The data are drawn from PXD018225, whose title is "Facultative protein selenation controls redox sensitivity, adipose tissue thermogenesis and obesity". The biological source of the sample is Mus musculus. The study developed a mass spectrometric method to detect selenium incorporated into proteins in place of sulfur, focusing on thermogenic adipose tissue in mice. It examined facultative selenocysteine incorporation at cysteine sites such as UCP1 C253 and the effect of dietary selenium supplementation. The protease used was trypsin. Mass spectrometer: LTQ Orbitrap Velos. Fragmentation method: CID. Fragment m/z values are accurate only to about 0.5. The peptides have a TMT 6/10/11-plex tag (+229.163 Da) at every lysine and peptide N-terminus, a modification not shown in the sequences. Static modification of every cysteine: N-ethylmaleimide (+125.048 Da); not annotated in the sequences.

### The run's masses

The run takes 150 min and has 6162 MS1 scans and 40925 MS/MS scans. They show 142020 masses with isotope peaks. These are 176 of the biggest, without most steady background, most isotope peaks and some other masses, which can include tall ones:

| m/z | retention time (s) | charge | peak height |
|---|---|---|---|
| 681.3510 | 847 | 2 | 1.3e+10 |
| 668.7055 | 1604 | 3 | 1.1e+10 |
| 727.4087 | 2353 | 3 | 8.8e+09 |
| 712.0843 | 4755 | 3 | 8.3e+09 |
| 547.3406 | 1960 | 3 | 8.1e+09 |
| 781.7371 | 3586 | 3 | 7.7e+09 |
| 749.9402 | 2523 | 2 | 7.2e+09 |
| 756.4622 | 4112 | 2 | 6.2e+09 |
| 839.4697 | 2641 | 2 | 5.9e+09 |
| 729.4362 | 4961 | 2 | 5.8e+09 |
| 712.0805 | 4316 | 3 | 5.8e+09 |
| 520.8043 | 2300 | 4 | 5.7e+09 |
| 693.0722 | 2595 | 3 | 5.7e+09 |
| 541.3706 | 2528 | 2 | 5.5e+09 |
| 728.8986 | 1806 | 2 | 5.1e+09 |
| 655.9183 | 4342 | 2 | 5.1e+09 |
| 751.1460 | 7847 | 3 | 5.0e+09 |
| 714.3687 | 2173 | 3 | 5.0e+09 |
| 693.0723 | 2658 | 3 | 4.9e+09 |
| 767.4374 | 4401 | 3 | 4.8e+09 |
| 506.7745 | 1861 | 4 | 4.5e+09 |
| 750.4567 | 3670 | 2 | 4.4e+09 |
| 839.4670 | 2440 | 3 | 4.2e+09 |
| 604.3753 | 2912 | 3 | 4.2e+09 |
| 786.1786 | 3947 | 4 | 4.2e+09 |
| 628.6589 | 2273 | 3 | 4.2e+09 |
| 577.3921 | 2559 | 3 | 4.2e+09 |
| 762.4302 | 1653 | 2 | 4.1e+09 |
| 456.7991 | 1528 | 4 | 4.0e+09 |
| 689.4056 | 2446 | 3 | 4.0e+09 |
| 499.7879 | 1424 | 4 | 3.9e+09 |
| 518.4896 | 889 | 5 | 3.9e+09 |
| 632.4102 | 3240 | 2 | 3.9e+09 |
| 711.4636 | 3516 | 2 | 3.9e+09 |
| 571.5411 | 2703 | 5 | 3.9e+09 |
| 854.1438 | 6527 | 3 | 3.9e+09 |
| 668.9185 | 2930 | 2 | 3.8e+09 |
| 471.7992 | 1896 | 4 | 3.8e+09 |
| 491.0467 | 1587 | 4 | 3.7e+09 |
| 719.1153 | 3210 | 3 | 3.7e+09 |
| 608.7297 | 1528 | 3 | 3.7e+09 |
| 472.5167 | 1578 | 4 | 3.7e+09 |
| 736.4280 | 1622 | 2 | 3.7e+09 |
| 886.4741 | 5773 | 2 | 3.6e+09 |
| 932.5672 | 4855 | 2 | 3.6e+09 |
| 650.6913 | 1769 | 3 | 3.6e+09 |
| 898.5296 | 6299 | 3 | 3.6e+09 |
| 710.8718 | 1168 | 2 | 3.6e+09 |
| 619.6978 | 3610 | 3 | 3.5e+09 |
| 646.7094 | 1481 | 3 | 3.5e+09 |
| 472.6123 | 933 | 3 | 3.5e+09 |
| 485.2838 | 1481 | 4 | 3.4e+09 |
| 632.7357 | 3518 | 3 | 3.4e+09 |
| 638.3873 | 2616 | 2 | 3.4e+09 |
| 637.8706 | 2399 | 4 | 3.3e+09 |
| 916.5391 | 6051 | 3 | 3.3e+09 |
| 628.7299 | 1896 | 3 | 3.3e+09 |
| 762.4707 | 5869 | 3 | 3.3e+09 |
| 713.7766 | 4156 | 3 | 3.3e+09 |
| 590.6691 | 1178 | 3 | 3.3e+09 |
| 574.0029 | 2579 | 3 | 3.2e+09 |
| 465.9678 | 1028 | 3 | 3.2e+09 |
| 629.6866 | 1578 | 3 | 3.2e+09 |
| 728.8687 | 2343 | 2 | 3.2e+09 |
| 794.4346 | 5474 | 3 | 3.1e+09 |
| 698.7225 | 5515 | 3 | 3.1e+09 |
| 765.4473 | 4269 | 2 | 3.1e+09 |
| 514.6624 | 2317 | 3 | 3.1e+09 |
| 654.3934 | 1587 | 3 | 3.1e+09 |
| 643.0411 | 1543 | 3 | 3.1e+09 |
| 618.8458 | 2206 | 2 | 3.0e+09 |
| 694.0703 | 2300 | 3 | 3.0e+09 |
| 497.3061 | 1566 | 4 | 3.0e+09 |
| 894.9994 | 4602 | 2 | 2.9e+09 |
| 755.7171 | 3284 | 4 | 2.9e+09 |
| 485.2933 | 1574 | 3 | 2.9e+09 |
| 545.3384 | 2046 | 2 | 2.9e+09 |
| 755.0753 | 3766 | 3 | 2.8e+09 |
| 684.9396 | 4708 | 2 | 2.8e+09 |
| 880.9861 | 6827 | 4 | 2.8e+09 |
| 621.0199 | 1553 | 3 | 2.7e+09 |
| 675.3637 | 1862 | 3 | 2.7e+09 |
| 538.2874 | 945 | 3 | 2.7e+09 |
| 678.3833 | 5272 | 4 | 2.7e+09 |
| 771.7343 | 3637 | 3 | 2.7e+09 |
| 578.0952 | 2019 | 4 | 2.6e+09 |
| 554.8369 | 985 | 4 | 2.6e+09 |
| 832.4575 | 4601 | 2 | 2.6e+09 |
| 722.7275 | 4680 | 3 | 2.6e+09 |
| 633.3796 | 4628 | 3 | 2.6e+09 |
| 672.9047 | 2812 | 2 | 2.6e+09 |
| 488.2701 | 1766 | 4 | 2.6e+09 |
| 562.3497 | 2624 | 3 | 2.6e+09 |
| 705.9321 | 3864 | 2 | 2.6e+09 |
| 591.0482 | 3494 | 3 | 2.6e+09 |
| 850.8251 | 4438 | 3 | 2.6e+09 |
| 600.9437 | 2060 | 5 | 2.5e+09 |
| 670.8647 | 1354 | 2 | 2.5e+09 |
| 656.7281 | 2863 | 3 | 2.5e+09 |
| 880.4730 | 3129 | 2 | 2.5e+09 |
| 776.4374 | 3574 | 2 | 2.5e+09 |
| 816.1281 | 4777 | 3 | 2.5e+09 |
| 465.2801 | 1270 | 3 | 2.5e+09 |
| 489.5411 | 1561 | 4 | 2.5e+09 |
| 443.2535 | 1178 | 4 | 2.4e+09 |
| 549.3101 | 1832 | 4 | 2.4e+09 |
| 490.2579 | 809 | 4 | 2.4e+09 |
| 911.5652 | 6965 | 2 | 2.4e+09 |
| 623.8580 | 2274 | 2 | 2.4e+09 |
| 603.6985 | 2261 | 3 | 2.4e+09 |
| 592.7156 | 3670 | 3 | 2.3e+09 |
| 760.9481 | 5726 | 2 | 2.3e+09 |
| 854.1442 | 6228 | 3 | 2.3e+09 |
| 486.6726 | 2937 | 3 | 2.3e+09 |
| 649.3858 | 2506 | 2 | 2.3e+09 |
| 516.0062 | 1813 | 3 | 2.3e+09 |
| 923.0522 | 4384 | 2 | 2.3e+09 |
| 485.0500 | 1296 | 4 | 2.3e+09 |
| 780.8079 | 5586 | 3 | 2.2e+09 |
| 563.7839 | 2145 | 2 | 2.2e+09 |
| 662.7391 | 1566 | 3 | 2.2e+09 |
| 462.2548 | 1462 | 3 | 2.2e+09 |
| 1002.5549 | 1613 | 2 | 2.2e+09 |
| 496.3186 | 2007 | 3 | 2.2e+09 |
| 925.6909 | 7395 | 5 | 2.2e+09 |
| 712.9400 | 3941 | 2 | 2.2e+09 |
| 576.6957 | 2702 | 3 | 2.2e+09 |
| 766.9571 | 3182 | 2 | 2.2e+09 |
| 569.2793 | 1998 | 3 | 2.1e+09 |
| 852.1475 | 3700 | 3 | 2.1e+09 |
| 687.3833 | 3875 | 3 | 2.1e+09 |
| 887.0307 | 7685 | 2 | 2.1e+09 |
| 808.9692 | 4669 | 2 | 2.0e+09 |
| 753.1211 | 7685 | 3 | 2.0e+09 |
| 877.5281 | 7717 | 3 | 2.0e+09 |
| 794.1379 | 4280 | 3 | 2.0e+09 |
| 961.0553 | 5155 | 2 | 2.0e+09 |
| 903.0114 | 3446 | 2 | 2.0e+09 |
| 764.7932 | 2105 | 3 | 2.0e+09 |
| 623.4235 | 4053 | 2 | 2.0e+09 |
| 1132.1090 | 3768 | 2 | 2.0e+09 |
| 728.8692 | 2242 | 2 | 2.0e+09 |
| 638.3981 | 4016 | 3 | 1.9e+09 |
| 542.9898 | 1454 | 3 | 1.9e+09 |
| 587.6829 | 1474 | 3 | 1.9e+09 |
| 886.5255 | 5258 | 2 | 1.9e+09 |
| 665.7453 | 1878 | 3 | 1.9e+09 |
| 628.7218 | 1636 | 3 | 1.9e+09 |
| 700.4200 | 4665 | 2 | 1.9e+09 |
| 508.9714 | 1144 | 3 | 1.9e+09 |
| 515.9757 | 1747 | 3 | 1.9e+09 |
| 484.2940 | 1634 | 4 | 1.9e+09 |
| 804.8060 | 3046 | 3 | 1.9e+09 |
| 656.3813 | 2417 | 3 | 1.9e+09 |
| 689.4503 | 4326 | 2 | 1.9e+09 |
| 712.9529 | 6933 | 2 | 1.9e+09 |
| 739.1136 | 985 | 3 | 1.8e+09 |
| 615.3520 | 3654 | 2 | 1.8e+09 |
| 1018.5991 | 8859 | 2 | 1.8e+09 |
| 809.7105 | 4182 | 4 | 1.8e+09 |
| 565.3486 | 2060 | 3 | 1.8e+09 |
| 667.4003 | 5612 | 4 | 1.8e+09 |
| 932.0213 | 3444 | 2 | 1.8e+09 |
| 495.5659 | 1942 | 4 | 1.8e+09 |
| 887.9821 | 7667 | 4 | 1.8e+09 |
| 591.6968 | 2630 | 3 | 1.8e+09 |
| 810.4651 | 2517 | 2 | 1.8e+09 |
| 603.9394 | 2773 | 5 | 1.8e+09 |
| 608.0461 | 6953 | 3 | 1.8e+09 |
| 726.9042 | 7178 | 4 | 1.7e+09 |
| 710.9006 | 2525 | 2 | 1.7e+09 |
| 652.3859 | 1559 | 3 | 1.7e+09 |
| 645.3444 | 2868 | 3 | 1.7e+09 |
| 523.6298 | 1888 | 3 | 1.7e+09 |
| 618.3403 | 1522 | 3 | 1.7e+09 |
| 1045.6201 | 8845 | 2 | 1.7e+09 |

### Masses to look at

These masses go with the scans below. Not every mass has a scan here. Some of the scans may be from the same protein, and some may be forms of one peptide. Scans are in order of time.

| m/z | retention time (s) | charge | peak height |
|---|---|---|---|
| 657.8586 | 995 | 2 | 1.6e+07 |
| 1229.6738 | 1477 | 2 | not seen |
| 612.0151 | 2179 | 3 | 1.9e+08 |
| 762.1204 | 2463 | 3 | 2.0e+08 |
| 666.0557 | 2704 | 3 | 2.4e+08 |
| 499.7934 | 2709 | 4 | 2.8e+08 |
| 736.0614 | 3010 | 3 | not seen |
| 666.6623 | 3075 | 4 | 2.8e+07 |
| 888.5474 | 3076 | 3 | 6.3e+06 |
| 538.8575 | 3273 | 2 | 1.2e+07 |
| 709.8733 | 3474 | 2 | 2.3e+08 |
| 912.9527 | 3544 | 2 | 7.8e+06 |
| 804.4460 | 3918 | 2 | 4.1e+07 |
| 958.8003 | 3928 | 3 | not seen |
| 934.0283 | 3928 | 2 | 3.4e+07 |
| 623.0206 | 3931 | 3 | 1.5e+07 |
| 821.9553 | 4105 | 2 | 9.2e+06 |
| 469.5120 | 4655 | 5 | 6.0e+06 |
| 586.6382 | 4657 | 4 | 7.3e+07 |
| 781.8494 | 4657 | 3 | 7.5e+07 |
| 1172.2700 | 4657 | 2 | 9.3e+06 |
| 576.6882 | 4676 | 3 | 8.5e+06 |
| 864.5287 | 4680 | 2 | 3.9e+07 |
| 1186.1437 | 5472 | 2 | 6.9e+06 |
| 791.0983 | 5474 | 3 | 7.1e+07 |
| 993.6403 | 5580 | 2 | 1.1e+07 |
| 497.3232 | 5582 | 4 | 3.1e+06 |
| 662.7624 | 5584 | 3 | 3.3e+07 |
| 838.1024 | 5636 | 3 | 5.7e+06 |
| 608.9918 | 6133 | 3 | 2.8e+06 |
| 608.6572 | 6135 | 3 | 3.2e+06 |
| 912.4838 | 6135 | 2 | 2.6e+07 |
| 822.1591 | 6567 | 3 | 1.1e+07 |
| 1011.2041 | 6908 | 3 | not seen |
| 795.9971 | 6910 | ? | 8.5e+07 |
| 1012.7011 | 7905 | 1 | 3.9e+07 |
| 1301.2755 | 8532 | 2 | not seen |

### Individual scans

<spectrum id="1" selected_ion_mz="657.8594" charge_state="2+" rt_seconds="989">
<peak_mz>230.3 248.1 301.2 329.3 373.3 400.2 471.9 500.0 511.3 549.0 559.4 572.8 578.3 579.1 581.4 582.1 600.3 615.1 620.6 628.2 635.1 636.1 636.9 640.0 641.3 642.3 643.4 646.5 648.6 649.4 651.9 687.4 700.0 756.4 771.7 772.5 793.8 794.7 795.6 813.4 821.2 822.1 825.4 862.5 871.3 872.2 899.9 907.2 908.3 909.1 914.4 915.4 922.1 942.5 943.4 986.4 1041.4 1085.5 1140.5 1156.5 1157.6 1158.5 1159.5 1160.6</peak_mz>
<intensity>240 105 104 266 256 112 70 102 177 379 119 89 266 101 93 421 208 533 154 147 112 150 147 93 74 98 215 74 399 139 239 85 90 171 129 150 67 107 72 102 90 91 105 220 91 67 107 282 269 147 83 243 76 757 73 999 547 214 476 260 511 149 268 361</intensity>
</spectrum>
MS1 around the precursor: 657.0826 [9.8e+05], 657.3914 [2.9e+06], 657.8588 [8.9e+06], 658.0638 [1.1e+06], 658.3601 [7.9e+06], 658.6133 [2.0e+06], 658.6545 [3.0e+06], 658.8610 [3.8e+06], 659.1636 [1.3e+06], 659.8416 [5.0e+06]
Sequence: VACQGEVVR (confidence 0.99)
Fragment matches: 301.2 is a1, 329.3 is b1, 373.3 is y3, 400.2 is b2, 559.4 is y5, 600.3 is a3, 628.2 is b3, 648.6 is p-H2O(2+), 687.4 is y6, 756.4 is b4, 813.4 is b5, 915.4 is y7, 942.5 is b6, 943.4 is b6+i, 986.4 is y8, 1041.4 is b7, 1140.5 is b8

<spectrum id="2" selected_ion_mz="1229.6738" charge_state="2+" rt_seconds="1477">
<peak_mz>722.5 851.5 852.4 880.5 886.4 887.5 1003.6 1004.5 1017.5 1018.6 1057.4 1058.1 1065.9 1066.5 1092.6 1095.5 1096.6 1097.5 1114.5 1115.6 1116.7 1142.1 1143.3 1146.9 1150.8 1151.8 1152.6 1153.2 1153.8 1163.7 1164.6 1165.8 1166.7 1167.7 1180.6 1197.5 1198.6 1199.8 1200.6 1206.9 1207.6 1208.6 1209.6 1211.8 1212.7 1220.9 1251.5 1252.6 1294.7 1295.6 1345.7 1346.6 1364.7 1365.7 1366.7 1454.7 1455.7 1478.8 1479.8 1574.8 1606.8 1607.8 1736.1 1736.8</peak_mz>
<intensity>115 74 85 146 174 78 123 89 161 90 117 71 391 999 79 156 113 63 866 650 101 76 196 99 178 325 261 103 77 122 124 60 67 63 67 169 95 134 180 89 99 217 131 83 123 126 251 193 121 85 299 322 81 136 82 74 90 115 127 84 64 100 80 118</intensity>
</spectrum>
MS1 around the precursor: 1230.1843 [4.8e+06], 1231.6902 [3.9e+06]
Sequence: GKETEYQALQETNMK as its M+1 isotope (confidence 0.90)
Fragment matches: 722.5 is y4, 851.5 is y5, 1003.6 is b5, 1004.5 is b5+i, 1092.6 is y7, 1163.7 is y8, 1166.7 is b6, 1167.7 is b6+i, 1294.7 is b7, 1295.6 is b7+i, 1365.7 is b8, 1366.7 is b8+i, 1454.7 is y10, 1478.8 is b9, 1479.8 is b9+i, 1606.8 is b10, 1736.1 is b11

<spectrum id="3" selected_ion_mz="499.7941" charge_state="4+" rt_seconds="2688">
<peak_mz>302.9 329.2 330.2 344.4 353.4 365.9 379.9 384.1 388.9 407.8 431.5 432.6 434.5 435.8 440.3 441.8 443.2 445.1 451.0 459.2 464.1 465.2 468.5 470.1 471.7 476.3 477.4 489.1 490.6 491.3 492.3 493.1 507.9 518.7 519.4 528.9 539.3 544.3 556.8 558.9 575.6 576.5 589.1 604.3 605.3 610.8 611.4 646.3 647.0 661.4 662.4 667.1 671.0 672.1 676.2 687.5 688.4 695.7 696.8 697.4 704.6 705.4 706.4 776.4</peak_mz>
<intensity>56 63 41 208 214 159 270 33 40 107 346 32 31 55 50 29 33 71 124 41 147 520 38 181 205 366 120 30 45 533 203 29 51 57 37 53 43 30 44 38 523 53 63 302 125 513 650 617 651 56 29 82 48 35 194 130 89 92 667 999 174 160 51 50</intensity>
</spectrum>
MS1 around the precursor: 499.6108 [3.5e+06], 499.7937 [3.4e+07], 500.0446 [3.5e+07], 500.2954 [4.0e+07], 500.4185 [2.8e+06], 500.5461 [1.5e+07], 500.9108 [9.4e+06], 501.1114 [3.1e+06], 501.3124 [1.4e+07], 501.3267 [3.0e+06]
Sequence: NFLTAAIRPHGIFGPR (confidence 0.99)
Fragment matches: 329.2 is y3, 353.4 is b4(2+), 407.8 is y11(3+), 431.5 is y12(3+), 465.2 is y13(3+), 470.1 is b11(3+), 476.3 is y4, 477.4 is y4+i, 491.3 is b2, 492.3 is b2+i, 558.9 is b8(2+), 575.6 is y10(2+), 604.3 is b3, 605.3 is b3+i, 610.8 is y11(2+), 646.3 is y6, 667.1 is b10-H2O(2+), 676.2 is b10(2+), 687.5 is b4-H2O, 696.8 is y13(2+), 704.6 is b11(2+), 776.4 is b5

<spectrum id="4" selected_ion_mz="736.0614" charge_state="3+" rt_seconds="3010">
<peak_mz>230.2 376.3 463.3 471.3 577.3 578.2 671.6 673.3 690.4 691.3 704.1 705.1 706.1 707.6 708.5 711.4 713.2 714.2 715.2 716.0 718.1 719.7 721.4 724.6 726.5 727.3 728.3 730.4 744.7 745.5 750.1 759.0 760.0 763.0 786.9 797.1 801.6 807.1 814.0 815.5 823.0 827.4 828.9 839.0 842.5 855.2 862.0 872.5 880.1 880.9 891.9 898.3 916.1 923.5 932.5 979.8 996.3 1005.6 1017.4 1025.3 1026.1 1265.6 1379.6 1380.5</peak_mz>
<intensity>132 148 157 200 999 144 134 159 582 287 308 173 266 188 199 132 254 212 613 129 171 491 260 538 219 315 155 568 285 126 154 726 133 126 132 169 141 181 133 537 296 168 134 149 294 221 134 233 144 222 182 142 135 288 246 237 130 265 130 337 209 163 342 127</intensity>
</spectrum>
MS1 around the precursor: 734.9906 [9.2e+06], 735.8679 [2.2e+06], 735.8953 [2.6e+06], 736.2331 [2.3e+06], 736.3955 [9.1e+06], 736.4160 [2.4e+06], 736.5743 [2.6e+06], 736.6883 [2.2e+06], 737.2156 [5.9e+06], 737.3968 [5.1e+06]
Sequence: IQEIEYMENHINSK (confidence 0.99)
Fragment matches: 376.3 is y1, 463.3 is y2, 471.3 is b2, 577.3 is y3, 578.2 is y3+i, 673.3 is y4-NH3, 690.4 is y4, 691.3 is y4+i, 713.2 is b4, 730.4 is p-H2O(3+), 759.0 is b10(2+), 815.5 is b11(2+), 827.4 is y5, 842.5 is b5, 872.5 is b12(2+), 916.1 is b13(2+), 923.5 is y6-H2O or y13-H2O(2+), 932.5 is y13(2+), 1005.6 is b6, 1265.6 is b8, 1379.6 is b9, 1380.5 is b9+i

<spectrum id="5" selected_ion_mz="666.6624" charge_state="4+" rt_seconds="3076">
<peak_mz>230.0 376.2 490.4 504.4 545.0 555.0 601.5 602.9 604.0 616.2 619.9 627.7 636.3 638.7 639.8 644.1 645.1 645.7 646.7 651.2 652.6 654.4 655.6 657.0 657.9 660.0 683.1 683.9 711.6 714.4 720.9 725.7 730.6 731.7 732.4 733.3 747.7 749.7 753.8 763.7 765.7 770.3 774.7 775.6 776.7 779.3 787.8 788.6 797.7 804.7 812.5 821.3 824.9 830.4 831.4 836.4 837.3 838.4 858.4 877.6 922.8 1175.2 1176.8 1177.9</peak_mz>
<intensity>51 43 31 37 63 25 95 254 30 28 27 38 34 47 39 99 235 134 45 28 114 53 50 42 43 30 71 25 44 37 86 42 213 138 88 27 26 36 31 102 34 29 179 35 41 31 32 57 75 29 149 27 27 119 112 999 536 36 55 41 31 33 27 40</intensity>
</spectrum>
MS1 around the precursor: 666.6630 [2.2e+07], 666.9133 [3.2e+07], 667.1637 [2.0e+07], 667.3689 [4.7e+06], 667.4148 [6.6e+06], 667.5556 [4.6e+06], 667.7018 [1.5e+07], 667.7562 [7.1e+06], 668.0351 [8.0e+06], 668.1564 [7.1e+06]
Sequence: LFLEKDEEIKNLQK (confidence 0.99)
Fragment matches: 376.2 is y1, 490.4 is b2, 504.4 is y2, 601.5 is y6(2+), 602.9 is b6(2+), 645.1 is y10(3+) or b10(3+), 720.9 is b12(3+), 730.6 is y8(2+), 732.4 is b4, 733.3 is b4+i, 763.7 is b13(3+), 774.7 is y13(3+)

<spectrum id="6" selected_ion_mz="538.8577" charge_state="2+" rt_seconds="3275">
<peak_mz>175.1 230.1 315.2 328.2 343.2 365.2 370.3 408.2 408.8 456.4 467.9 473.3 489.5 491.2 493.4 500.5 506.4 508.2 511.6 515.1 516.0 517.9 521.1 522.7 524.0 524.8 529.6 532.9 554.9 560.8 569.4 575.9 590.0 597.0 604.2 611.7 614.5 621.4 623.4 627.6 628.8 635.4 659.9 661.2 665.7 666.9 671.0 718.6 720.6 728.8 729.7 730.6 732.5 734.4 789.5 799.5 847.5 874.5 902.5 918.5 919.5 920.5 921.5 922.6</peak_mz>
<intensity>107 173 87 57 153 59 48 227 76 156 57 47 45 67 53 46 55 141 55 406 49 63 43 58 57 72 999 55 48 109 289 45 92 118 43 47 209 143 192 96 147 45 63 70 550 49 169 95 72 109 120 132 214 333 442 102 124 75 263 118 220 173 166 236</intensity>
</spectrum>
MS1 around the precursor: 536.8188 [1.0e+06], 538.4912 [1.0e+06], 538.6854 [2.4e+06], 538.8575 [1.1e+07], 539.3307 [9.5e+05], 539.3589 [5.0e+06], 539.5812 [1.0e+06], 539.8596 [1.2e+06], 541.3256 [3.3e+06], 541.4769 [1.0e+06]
Sequence: LLLYGLR (confidence 0.99)
Fragment matches: 175.1 is y1, 315.2 is a1, 328.2 is y3-NH3, 343.2 is b1, 456.4 is b2, 491.2 is y4-NH3, 508.2 is y4, 529.6 is p-H2O(2+), 569.4 is b3, 604.2 is y5-NH3, 621.4 is y5, 732.5 is b4, 734.4 is y6, 789.5 is b5, 902.5 is b6

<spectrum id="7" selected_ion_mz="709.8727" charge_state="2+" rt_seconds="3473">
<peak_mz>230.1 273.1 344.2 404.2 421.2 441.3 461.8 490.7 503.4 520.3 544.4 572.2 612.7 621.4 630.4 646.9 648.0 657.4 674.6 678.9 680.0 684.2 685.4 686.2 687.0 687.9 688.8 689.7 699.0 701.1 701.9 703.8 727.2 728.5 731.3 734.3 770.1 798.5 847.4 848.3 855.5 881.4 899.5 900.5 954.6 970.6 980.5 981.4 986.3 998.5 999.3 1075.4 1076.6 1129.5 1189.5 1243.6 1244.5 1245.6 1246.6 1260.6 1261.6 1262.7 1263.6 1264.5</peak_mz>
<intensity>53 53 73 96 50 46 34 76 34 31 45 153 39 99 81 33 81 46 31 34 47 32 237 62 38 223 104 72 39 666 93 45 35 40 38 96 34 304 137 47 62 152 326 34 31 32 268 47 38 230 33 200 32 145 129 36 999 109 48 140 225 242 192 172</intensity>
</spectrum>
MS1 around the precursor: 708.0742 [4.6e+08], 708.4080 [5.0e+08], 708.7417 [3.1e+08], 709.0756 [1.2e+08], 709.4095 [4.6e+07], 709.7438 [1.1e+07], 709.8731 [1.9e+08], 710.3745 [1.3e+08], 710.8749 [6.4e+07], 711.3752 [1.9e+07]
Sequence: NCLLTVMDR (confidence 0.99)
Fragment matches: 273.1 is y2-NH3, 344.2 is b1, 421.2 is y3, 520.3 is y4, 544.4 is a2, 572.2 is b2, 621.4 is y5, 657.4 is a3, 685.4 is b3, 686.2 is b3+i, 701.1 is p-H2O(2+), 734.3 is y6, 798.5 is b4, 847.4 is y7, 848.3 is y7+i, 881.4 is b5-H2O, 899.5 is b5, 900.5 is b5+i, 980.5 is b6-H2O, 998.5 is b6, 999.3 is b6+i, 1075.4 is y8, 1076.6 is y8+i, 1129.5 is b7, 1244.5 is b8, 1245.6 is b8+i

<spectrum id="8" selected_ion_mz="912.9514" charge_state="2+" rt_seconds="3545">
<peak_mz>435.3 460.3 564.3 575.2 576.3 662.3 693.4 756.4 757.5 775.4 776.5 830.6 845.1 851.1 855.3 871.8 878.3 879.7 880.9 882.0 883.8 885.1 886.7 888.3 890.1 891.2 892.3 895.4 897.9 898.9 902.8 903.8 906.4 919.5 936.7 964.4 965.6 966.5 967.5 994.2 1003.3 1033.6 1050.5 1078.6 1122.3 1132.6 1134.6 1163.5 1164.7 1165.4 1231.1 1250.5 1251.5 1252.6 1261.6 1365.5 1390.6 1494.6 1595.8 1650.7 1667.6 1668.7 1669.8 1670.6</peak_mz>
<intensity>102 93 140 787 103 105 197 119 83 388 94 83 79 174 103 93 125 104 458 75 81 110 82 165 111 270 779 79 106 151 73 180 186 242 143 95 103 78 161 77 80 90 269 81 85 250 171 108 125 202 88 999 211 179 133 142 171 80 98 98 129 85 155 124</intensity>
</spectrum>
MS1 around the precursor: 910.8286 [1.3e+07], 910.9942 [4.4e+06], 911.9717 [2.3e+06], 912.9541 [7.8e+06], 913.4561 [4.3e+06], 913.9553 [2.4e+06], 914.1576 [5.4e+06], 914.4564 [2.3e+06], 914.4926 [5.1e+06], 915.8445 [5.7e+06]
Sequence: TEDSLMPEEEFLR (confidence 0.99)
Fragment matches: 435.3 is y3, 460.3 is b2, 564.3 is y4, 575.2 is b3, 576.3 is b3+i, 662.3 is b4, 693.4 is y5, 775.4 is b5, 776.5 is b5+i, 906.4 is b6, 919.5 is y7, 1050.5 is y8, 1132.6 is b8, 1163.5 is y9, 1250.5 is y10, 1251.5 is y10+i, 1261.6 is b9, 1365.5 is y11, 1390.6 is b10, 1494.6 is y12, 1650.7 is b12

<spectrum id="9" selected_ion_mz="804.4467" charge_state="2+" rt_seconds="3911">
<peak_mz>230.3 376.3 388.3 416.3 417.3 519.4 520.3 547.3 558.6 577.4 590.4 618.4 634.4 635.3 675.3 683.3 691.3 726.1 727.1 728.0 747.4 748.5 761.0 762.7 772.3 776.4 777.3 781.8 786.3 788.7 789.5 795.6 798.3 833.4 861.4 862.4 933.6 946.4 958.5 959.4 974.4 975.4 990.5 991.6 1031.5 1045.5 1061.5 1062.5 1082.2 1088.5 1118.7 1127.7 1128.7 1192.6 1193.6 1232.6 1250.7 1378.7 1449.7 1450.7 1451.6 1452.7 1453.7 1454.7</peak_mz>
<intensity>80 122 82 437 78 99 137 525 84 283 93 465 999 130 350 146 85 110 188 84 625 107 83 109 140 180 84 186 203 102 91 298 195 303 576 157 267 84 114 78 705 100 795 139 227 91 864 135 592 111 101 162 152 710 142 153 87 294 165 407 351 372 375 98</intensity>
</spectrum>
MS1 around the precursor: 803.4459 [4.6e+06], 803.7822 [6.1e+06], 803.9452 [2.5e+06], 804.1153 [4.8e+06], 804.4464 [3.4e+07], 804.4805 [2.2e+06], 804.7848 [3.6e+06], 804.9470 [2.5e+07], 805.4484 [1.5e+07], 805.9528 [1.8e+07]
Sequence: WMAGWLGGGSK (confidence 0.99)
Fragment matches: 376.3 is y1, 388.3 is a1, 416.3 is b1, 417.3 is b1+i, 519.4 is a2, 520.3 is y3, 547.3 is b2, 577.4 is y4, 590.4 is a3, 618.4 is b3, 634.4 is y5, 635.3 is y5+i, 675.3 is b4, 747.4 is y6, 748.5 is y6+i, 795.6 is p-H2O(2+), 861.4 is b5, 862.4 is b5+i, 933.6 is y7, 974.4 is b6, 975.4 is b6+i, 990.5 is y8, 991.6 is y8+i, 1031.5 is b7, 1061.5 is y9, 1062.5 is y9+i, 1088.5 is b8, 1192.6 is y10, 1193.6 is y10+i, 1232.6 is b10

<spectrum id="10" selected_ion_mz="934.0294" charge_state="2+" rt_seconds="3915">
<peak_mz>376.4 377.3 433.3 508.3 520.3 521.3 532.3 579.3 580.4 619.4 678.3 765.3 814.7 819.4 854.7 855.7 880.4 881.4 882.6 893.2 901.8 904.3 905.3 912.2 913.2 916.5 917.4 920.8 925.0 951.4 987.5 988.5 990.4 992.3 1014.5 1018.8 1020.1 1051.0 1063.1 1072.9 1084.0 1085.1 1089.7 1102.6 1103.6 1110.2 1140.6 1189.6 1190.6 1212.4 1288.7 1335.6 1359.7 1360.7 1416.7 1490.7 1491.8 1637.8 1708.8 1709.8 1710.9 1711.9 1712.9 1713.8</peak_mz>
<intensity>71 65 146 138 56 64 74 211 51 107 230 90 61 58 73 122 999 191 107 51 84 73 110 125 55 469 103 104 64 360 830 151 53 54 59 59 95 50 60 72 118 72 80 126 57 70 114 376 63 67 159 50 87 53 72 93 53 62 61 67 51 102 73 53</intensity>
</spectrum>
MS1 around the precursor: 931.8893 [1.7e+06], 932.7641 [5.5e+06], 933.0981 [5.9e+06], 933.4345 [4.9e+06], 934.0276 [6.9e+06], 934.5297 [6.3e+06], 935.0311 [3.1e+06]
Sequence: FMAVSDAPSLSVGK (confidence 0.99)
Fragment matches: 376.4 is y1, 433.3 is y2, 508.3 is b2, 532.3 is y3, 579.3 is b3, 580.4 is b3+i, 619.4 is y4, 678.3 is b4, 765.3 is b5, 819.4 is y6, 880.4 is b6, 881.4 is b6+i, 916.5 is y7, 917.4 is y7+i, 925.0 is p-H2O(2+), 951.4 is b7, 987.5 is y8, 988.5 is y8+i, 1102.6 is y9, 1103.6 is y9+i, 1189.6 is y10, 1190.6 is y10+i, 1288.7 is y11, 1335.6 is b11, 1359.7 is y12, 1360.7 is y12+i, 1416.7 is b12-H2O, 1490.7 is y13, 1491.8 is b13

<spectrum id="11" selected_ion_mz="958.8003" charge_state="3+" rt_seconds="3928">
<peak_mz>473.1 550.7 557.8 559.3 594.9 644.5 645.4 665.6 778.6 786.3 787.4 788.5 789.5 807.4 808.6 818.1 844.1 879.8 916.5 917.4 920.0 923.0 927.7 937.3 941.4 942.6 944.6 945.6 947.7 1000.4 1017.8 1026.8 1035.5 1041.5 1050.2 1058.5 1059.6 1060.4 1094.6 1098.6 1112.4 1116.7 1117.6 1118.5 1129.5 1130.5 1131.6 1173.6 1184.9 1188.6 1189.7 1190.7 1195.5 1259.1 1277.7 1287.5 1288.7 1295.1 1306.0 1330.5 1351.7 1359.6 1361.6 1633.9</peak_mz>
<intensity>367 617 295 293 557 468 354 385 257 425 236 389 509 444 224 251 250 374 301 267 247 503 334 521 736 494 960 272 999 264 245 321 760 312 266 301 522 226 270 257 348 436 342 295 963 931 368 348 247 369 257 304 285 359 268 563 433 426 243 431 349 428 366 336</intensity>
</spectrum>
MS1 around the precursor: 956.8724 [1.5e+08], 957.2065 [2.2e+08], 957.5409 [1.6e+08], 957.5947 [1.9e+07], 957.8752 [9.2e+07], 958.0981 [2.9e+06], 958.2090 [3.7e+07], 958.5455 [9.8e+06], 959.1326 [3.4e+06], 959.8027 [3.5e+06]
Sequence: EGAMACTVAVEESIANHYNNQIR (confidence 0.90)
Fragment matches: 559.3 is b8(2+), 644.5 is y5, 665.6 is y11(2+), 789.5 is y6-H2O, 807.4 is y6, 808.6 is y6+i, 844.1 is y14(2+), 879.8 is y15(2+), 920.0 is y16-H2O(2+), 944.6 is y7, 945.6 is y7+i, 1000.4 is b7-H2O, 1058.5 is y8, 1129.5 is y9, 1188.6 is b9, 1189.7 is b9+i, 1287.5 is b10, 1288.7 is b10+i

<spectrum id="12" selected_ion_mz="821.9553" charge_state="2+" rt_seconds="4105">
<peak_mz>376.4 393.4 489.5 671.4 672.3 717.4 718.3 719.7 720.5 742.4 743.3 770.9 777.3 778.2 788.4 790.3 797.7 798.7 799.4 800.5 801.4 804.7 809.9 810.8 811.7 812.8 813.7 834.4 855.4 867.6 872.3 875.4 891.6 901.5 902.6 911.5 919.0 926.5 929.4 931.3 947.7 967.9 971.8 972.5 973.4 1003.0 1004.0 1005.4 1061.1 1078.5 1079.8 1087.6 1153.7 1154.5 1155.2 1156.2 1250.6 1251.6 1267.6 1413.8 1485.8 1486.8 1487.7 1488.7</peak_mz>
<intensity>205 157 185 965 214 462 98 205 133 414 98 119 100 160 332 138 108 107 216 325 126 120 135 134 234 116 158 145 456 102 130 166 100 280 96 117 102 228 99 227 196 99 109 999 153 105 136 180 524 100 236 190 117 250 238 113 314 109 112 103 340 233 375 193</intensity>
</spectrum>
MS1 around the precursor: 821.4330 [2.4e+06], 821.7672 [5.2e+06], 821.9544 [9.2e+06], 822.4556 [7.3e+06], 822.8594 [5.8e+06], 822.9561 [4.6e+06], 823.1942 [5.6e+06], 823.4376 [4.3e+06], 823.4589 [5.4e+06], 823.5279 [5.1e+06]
Sequence: YYDAIACLK (confidence 0.99)
Fragment matches: 376.4 is y1, 393.4 is b1, 489.5 is y2, 671.4 is b3, 672.3 is b3+i, 717.4 is y3, 718.3 is y3+i, 742.4 is b4, 743.3 is b4+i, 788.4 is y4, 855.4 is b5, 901.5 is y5, 902.6 is y5+i, 926.5 is b6, 972.5 is y6, 973.4 is y6+i, 1087.6 is y7, 1154.5 is b7, 1250.6 is y8, 1251.6 is y8+i, 1267.6 is b8

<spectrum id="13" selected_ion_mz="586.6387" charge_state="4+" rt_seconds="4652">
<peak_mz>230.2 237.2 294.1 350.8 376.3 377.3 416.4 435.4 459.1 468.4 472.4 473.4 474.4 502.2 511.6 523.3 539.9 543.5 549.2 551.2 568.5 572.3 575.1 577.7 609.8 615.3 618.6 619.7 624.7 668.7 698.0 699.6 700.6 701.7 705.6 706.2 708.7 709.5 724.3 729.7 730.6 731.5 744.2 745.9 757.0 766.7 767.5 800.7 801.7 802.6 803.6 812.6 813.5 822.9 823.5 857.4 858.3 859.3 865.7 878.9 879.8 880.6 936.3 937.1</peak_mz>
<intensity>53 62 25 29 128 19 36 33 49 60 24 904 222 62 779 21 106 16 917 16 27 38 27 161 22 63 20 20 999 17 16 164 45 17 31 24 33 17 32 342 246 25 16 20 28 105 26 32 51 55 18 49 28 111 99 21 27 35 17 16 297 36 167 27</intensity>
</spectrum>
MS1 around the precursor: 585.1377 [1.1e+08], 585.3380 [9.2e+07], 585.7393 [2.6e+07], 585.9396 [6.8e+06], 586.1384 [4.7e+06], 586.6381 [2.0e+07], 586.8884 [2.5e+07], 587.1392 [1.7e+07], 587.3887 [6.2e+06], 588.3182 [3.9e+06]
Sequence: LMDKVELLLPKK (confidence 0.85)
Fragment matches: 376.3 is y1, 377.3 is y1+i, 699.6 is y8(2+), 812.6 is y3-H2O

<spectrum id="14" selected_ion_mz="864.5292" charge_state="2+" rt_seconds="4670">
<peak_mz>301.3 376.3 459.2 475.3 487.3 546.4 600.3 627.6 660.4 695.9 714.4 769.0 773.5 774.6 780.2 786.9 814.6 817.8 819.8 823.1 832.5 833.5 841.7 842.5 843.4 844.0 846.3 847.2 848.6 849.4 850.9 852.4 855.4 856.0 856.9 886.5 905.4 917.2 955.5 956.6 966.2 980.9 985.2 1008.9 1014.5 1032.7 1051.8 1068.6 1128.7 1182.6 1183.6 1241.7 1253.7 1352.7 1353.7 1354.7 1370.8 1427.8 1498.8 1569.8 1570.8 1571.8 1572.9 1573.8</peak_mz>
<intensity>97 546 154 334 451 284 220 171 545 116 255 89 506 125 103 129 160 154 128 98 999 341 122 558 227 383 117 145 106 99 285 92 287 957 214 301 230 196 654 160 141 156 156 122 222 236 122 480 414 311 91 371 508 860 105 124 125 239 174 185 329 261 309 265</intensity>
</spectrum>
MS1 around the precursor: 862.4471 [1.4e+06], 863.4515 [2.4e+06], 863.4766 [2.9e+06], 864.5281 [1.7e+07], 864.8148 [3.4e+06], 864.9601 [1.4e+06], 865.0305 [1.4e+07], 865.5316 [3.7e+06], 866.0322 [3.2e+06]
Sequence: AGELNQLLNAVK (confidence 0.99)
Fragment matches: 301.3 is b1, 376.3 is y1, 459.2 is a3, 475.3 is y2, 487.3 is b3, 546.4 is y3, 600.3 is b4, 660.4 is y4, 714.4 is b5, 773.5 is y5, 774.6 is y5+i, 842.5 is b6, 843.4 is b6+i, 856.0 is p-H2O(2+), 886.5 is y6, 955.5 is b7, 956.6 is b7+i, 1014.5 is y7, 1068.6 is b8, 1128.7 is y8, 1182.6 is b9, 1183.6 is b9+i, 1241.7 is y9, 1253.7 is b10, 1352.7 is b11, 1353.7 is b11+i, 1370.8 is y10, 1427.8 is y11

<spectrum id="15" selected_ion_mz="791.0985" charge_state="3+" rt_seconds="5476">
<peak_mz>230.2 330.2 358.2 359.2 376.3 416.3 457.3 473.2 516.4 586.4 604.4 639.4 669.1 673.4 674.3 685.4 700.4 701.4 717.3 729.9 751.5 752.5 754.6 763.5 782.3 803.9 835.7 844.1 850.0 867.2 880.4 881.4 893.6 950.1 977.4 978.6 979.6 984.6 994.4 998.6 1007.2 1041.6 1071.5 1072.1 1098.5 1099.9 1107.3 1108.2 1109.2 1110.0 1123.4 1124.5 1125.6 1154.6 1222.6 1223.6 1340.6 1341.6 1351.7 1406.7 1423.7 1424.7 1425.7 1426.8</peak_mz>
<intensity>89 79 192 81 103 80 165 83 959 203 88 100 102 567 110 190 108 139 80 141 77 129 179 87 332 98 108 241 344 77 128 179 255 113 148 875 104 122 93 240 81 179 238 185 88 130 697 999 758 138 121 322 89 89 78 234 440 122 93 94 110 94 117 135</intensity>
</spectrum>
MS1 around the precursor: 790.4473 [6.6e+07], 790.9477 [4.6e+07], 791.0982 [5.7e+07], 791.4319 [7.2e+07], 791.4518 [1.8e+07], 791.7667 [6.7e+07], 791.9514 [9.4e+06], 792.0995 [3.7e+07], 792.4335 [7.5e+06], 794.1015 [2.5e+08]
Sequence: WGLVCAGLADMARPAEK (confidence 0.99)
Fragment matches: 358.2 is y1-H2O, 376.3 is y1, 416.3 is b1, 473.2 is b2, 516.4 is y7(2+), 586.4 is b3, 604.4 is b9-H2O(2+), 673.4 is y4, 674.3 is y4+i, 685.4 is b4, 729.9 is y12(2+), 844.1 is y13(2+), 850.0 is b13(2+), 893.6 is y14(2+), 950.1 is y15(2+), 978.6 is y16(2+), 984.6 is b6, 998.6 is b16(2+), 1041.6 is b7, 1154.6 is b8, 1340.6 is b10, 1341.6 is b10+i

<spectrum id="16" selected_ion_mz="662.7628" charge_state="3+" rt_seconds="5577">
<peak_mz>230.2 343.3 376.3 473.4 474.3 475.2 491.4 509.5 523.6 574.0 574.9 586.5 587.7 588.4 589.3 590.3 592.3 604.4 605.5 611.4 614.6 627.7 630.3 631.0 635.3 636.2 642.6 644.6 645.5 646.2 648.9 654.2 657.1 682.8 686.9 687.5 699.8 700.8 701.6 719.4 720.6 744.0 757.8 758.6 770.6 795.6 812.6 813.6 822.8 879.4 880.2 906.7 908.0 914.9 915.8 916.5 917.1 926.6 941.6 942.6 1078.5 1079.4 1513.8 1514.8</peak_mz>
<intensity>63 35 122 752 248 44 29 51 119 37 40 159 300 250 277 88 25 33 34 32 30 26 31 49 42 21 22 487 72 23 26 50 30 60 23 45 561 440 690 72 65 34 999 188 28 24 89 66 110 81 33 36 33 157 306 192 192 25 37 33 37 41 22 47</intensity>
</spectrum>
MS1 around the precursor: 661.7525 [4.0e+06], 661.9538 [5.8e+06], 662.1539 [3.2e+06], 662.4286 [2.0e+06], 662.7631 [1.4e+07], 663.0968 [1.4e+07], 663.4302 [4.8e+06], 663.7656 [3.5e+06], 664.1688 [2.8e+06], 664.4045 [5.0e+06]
Sequence: LMDKVELLLPK (confidence 0.99)
Fragment matches: 343.3 is b1, 376.3 is y1, 473.4 is y2, 523.6 is b5(2+), 586.5 is y3, 587.7 is b6(2+), 589.3 is b3, 590.3 is b3+i, 635.3 is b7-H2O(2+), 644.6 is b7(2+), 699.8 is y8(2+), 757.8 is b9(2+), 795.6 is y5-NH3, 812.6 is y5, 822.8 is y10(2+), 941.6 is y6

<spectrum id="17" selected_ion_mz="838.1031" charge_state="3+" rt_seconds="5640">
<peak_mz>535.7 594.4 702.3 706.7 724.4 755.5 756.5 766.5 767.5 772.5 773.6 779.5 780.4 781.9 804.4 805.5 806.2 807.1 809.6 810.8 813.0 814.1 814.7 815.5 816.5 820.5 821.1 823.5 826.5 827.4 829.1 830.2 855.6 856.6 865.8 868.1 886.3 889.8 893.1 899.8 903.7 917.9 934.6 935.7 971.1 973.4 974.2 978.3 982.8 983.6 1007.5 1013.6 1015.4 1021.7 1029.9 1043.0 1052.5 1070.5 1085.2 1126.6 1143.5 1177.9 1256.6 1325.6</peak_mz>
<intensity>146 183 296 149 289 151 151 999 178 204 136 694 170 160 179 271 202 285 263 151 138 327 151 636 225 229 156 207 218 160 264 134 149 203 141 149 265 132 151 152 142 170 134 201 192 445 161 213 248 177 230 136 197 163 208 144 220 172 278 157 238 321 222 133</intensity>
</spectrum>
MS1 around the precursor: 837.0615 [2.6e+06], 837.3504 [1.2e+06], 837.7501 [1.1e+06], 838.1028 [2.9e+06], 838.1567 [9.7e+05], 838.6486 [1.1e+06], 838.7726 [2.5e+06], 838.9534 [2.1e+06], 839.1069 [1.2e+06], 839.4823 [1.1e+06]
Sequence: VQPAVMQSWLQEALSDSTHR (confidence 0.99)
Fragment matches: 702.3 is y6, 724.4 is b5, 814.1 is b12(2+), 815.5 is y7, 816.5 is y7+i, 855.6 is b6, 1015.4 is y9, 1052.5 is b8-H2O, 1070.5 is b8, 1143.5 is y10, 1256.6 is y11 or b9

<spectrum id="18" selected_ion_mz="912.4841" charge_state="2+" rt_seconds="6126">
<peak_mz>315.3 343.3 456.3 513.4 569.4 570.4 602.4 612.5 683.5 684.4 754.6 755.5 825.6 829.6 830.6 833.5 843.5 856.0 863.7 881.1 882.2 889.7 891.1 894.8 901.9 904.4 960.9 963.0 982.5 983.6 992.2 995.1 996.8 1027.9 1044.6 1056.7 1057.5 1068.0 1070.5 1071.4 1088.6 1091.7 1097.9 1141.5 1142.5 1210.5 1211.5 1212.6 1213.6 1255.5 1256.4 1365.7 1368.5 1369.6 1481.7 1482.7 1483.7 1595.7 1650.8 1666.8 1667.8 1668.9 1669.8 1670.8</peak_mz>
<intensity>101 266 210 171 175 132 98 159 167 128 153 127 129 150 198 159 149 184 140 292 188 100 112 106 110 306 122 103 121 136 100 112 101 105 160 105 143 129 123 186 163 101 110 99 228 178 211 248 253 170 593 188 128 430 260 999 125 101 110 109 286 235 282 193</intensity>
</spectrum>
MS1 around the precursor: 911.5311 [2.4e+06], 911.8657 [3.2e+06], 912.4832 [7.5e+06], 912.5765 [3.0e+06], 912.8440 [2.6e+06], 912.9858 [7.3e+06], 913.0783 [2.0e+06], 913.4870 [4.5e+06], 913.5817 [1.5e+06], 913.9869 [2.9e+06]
Sequence: ILLNACCPGWVR (confidence 0.99)
Fragment matches: 315.3 is a1, 343.3 is b1, 456.3 is b2, 569.4 is b3, 683.5 is b4, 754.6 is b5, 904.4 is p-NH3(2+), 982.5 is b6, 1070.5 is y7, 1141.5 is y8, 1210.5 is b7, 1255.5 is y9, 1368.5 is y10, 1481.7 is y11

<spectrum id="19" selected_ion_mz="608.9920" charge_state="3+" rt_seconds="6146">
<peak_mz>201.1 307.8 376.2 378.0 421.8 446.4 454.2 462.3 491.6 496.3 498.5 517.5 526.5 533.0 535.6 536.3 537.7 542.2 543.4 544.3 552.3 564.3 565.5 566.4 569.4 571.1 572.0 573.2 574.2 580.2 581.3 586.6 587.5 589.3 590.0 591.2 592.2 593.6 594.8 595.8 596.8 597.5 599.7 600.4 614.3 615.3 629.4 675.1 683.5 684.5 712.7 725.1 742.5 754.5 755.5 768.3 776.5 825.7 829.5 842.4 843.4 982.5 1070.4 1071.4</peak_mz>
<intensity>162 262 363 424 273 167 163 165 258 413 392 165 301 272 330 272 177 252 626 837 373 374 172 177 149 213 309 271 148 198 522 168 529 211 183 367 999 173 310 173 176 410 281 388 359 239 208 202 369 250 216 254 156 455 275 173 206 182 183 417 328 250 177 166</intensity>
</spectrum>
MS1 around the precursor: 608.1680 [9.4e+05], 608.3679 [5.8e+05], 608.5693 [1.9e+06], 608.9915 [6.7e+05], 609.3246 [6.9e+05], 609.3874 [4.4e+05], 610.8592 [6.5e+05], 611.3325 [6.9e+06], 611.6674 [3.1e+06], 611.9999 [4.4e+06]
Sequence: ILLNACCPGWVR as its M+1 isotope (confidence 0.99)
Fragment matches: 307.8 is y5(2+), 421.8 is y6(2+), 517.5 is y4, 535.6 is y7(2+), 569.4 is b3, 571.1 is y8(2+), 596.8 is b7-H2O(2+), 614.3 is y5, 683.5 is b4, 754.5 is b5, 755.5 is b5+i, 825.7 is b11(2+), 842.4 is y6, 982.5 is b6, 1070.4 is y7

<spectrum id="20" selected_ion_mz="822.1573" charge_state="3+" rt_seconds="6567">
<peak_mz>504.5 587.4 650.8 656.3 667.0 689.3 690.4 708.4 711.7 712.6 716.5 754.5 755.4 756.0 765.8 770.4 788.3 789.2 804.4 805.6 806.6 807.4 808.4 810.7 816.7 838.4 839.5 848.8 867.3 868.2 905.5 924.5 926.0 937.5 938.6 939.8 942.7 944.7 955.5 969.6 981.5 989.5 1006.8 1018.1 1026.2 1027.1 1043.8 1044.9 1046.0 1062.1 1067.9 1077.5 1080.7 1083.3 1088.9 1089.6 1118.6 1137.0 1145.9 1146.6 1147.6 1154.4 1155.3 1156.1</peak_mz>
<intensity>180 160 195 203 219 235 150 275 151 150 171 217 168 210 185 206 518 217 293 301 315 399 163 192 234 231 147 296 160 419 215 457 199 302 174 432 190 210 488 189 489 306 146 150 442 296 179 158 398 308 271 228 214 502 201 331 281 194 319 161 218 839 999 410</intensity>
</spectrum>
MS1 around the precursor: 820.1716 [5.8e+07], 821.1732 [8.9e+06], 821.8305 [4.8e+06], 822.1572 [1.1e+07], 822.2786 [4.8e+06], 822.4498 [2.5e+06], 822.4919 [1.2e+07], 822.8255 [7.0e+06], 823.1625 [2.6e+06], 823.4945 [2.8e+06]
Sequence: ALNQLSVPLGQLREEVLSLR (confidence 0.99)
Fragment matches: 587.4 is y5, 656.3 is b4, 716.5 is y6, 810.7 is b13(2+), 848.8 is y15(2+), 939.8 is b15(2+), 955.5 is b7, 989.5 is b16(2+), 1026.2 is y18(2+), 1046.0 is b17(2+), 1089.6 is b18(2+), 1145.9 is b19(2+)

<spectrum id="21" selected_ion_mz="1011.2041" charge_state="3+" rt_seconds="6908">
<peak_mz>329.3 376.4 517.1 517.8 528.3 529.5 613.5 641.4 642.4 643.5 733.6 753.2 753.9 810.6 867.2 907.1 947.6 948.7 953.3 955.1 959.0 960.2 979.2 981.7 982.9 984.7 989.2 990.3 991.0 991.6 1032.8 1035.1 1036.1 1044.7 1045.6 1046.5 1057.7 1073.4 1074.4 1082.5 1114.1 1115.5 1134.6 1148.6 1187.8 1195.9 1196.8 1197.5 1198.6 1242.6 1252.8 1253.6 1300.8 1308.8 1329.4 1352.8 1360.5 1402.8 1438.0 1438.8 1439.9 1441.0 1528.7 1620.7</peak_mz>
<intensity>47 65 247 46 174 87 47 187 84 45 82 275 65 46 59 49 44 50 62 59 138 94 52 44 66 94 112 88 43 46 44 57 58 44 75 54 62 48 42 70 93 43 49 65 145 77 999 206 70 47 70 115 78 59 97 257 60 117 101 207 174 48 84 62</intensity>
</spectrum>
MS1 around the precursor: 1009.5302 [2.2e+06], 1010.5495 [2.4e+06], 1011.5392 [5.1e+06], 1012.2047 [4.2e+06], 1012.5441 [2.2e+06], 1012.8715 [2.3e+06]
Sequence: VAQIPFCGEIDCEDWIKK (confidence 0.99)
Fragment matches: 329.3 is b1, 376.4 is y1, 517.1 is y4(2+), 528.3 is b3, 641.4 is b4, 642.4 is b4+i, 733.6 is y2, 753.2 is y7(2+), 810.6 is y8(2+), 867.2 is y9(2+), 991.6 is b14-H2O(2+), 1032.8 is y4, 1252.8 is y15(2+)

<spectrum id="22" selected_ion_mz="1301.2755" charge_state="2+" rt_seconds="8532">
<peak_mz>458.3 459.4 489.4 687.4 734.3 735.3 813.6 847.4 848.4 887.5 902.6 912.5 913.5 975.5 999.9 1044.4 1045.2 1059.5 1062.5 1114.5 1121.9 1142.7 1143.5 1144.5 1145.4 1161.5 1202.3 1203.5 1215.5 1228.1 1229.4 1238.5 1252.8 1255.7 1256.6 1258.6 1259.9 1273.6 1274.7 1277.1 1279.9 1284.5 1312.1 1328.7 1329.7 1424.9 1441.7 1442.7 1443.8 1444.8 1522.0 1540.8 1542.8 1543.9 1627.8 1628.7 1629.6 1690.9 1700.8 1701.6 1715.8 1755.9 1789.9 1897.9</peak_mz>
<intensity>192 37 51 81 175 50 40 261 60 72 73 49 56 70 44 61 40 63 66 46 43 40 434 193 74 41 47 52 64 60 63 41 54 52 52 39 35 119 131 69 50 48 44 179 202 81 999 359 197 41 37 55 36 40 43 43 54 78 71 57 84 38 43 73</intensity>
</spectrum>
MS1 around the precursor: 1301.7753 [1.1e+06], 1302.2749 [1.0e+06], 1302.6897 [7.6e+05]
Sequence: LN[Deamidated]GQGLVFTLPLTDQVSVIK (confidence 0.85)
Fragment matches: 458.3 is b2, 459.4 is b2+i, 489.4 is y2, 813.6 is b6, 902.6 is y6, 912.5 is b7, 1059.5 is b8, 1142.7 is b9-H2O, 1143.5 is b9-NH3, 1144.5 is b9-NH3+i, 1255.7 is b10-H2O, 1256.6 is b10-NH3, 1273.6 is b10, 1328.7 is y10, 1424.9 is y11-NH3, 1441.7 is y11, 1442.7 is y11+i, 1542.8 is y12, 1543.9 is y12+i

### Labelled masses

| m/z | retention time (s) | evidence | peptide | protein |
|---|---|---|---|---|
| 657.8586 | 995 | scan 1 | VACQGEVVR | Eprs1 |
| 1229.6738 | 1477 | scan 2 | GKETEYQALQETNMK as its M+1 isotope | Trip11 |
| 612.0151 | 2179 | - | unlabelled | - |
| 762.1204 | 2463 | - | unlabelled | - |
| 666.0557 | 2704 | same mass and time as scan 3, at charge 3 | NFLTAAIRPHGIFGPR | Nsdhl |
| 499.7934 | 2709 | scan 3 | NFLTAAIRPHGIFGPR | Nsdhl |
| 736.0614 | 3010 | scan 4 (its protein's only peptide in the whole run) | IQEIEYMENHINSK | Maco1 (rests on one peptide) |
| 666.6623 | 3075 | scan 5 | LFLEKDEEIKNLQK | Trip11 |
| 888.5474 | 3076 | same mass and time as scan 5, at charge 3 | LFLEKDEEIKNLQK | Trip11 |
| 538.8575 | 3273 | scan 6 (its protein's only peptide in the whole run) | LLLYGLR | Nudt6 (rests on one peptide) |
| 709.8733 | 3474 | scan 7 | NCLLTVMDR | Thrsp |
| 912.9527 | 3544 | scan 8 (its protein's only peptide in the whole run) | TEDSLMPEEEFLR | Sf3a1 (rests on one peptide) |
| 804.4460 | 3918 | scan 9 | WMAGWLGGGSK | Trip11 |
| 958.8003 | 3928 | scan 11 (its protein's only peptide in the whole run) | EGAMACTVAVEESIANHYNNQIR | Coq7 (rests on one peptide) |
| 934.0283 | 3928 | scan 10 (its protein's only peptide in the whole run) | FMAVSDAPSLSVGK | Focad (rests on one peptide) |
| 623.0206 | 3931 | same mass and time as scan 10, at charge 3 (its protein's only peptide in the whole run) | FMAVSDAPSLSVGK | Focad (rests on one peptide) |
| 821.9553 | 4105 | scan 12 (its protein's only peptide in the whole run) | YYDAIACLK | Aip (rests on one peptide) |
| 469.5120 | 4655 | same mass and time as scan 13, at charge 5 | LMDKVELLLPKK | Mpc2 |
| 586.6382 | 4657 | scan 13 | LMDKVELLLPKK | Mpc2 |
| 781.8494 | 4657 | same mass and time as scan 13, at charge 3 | LMDKVELLLPKK | Mpc2 |
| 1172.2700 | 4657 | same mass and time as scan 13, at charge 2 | LMDKVELLLPKK | Mpc2 |
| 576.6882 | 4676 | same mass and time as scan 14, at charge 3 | AGELNQLLNAVK | Trip11 |
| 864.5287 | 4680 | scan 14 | AGELNQLLNAVK | Trip11 |
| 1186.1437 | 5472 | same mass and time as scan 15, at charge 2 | WGLVCAGLADMARPAEK | Mpc2 |
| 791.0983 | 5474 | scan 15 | WGLVCAGLADMARPAEK | Mpc2 |
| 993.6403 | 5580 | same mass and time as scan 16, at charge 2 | LMDKVELLLPK | Mpc2 |
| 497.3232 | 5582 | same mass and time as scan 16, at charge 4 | LMDKVELLLPK | Mpc2 |
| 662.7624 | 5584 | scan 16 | LMDKVELLLPK | Mpc2 |
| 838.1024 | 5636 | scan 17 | VQPAVMQSWLQEALSDSTHR | Cog2 |
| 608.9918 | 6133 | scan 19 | ILLNACCPGWVR as its M+1 isotope | Cbr1 |
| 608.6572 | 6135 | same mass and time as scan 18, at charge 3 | ILLNACCPGWVR | Cbr1 |
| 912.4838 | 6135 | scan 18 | ILLNACCPGWVR | Cbr1 |
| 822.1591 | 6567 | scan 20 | ALNQLSVPLGQLREEVLSLR | Cog2 |
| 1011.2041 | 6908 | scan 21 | VAQIPFCGEIDCEDWIKK | Eprs1 |
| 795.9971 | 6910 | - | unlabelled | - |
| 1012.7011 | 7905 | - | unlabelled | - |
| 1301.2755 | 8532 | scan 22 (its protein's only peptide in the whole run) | LN[Deamidated]GQGLVFTLPLTDQVSVIK | Sf3a1 (rests on one peptide) |

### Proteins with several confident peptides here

- Scans 1 and 21: 2 peptides of Bifunctional glutamate/proline--tRNA ligase (Eprs1, Q8CGC7). These scans cover residues 908-916 and 1442-1459 of its 1512 residues.
- Scans 2, 5, 9 and 14: 4 peptides of Thyroid hormone receptor interactor 11 (Trip11, E9Q512). These scans cover residues 954-967, 1471-1485, 1519-1530 and 1828-1838 of its 1976 residues.
- Scans 8 and 22: 2 peptides of Splicing factor 3A subunit 1 (Sf3a1, Q8K4Z5). These scans cover residues 685-697 and 720-739 of its 791 residues.
- Scans 13, 15 and 16: 3 peptides of Mitochondrial pyruvate carrier 2 (Mpc2, Q9D023). These scans cover residues 16-27 and 50-66 of its 127 residues.
- Scans 17 and 20: 2 peptides of Conserved oligomeric Golgi complex subunit 2 (Cog2, Q921L5). These scans cover residues 84-103 and 618-637 of its 731 residues.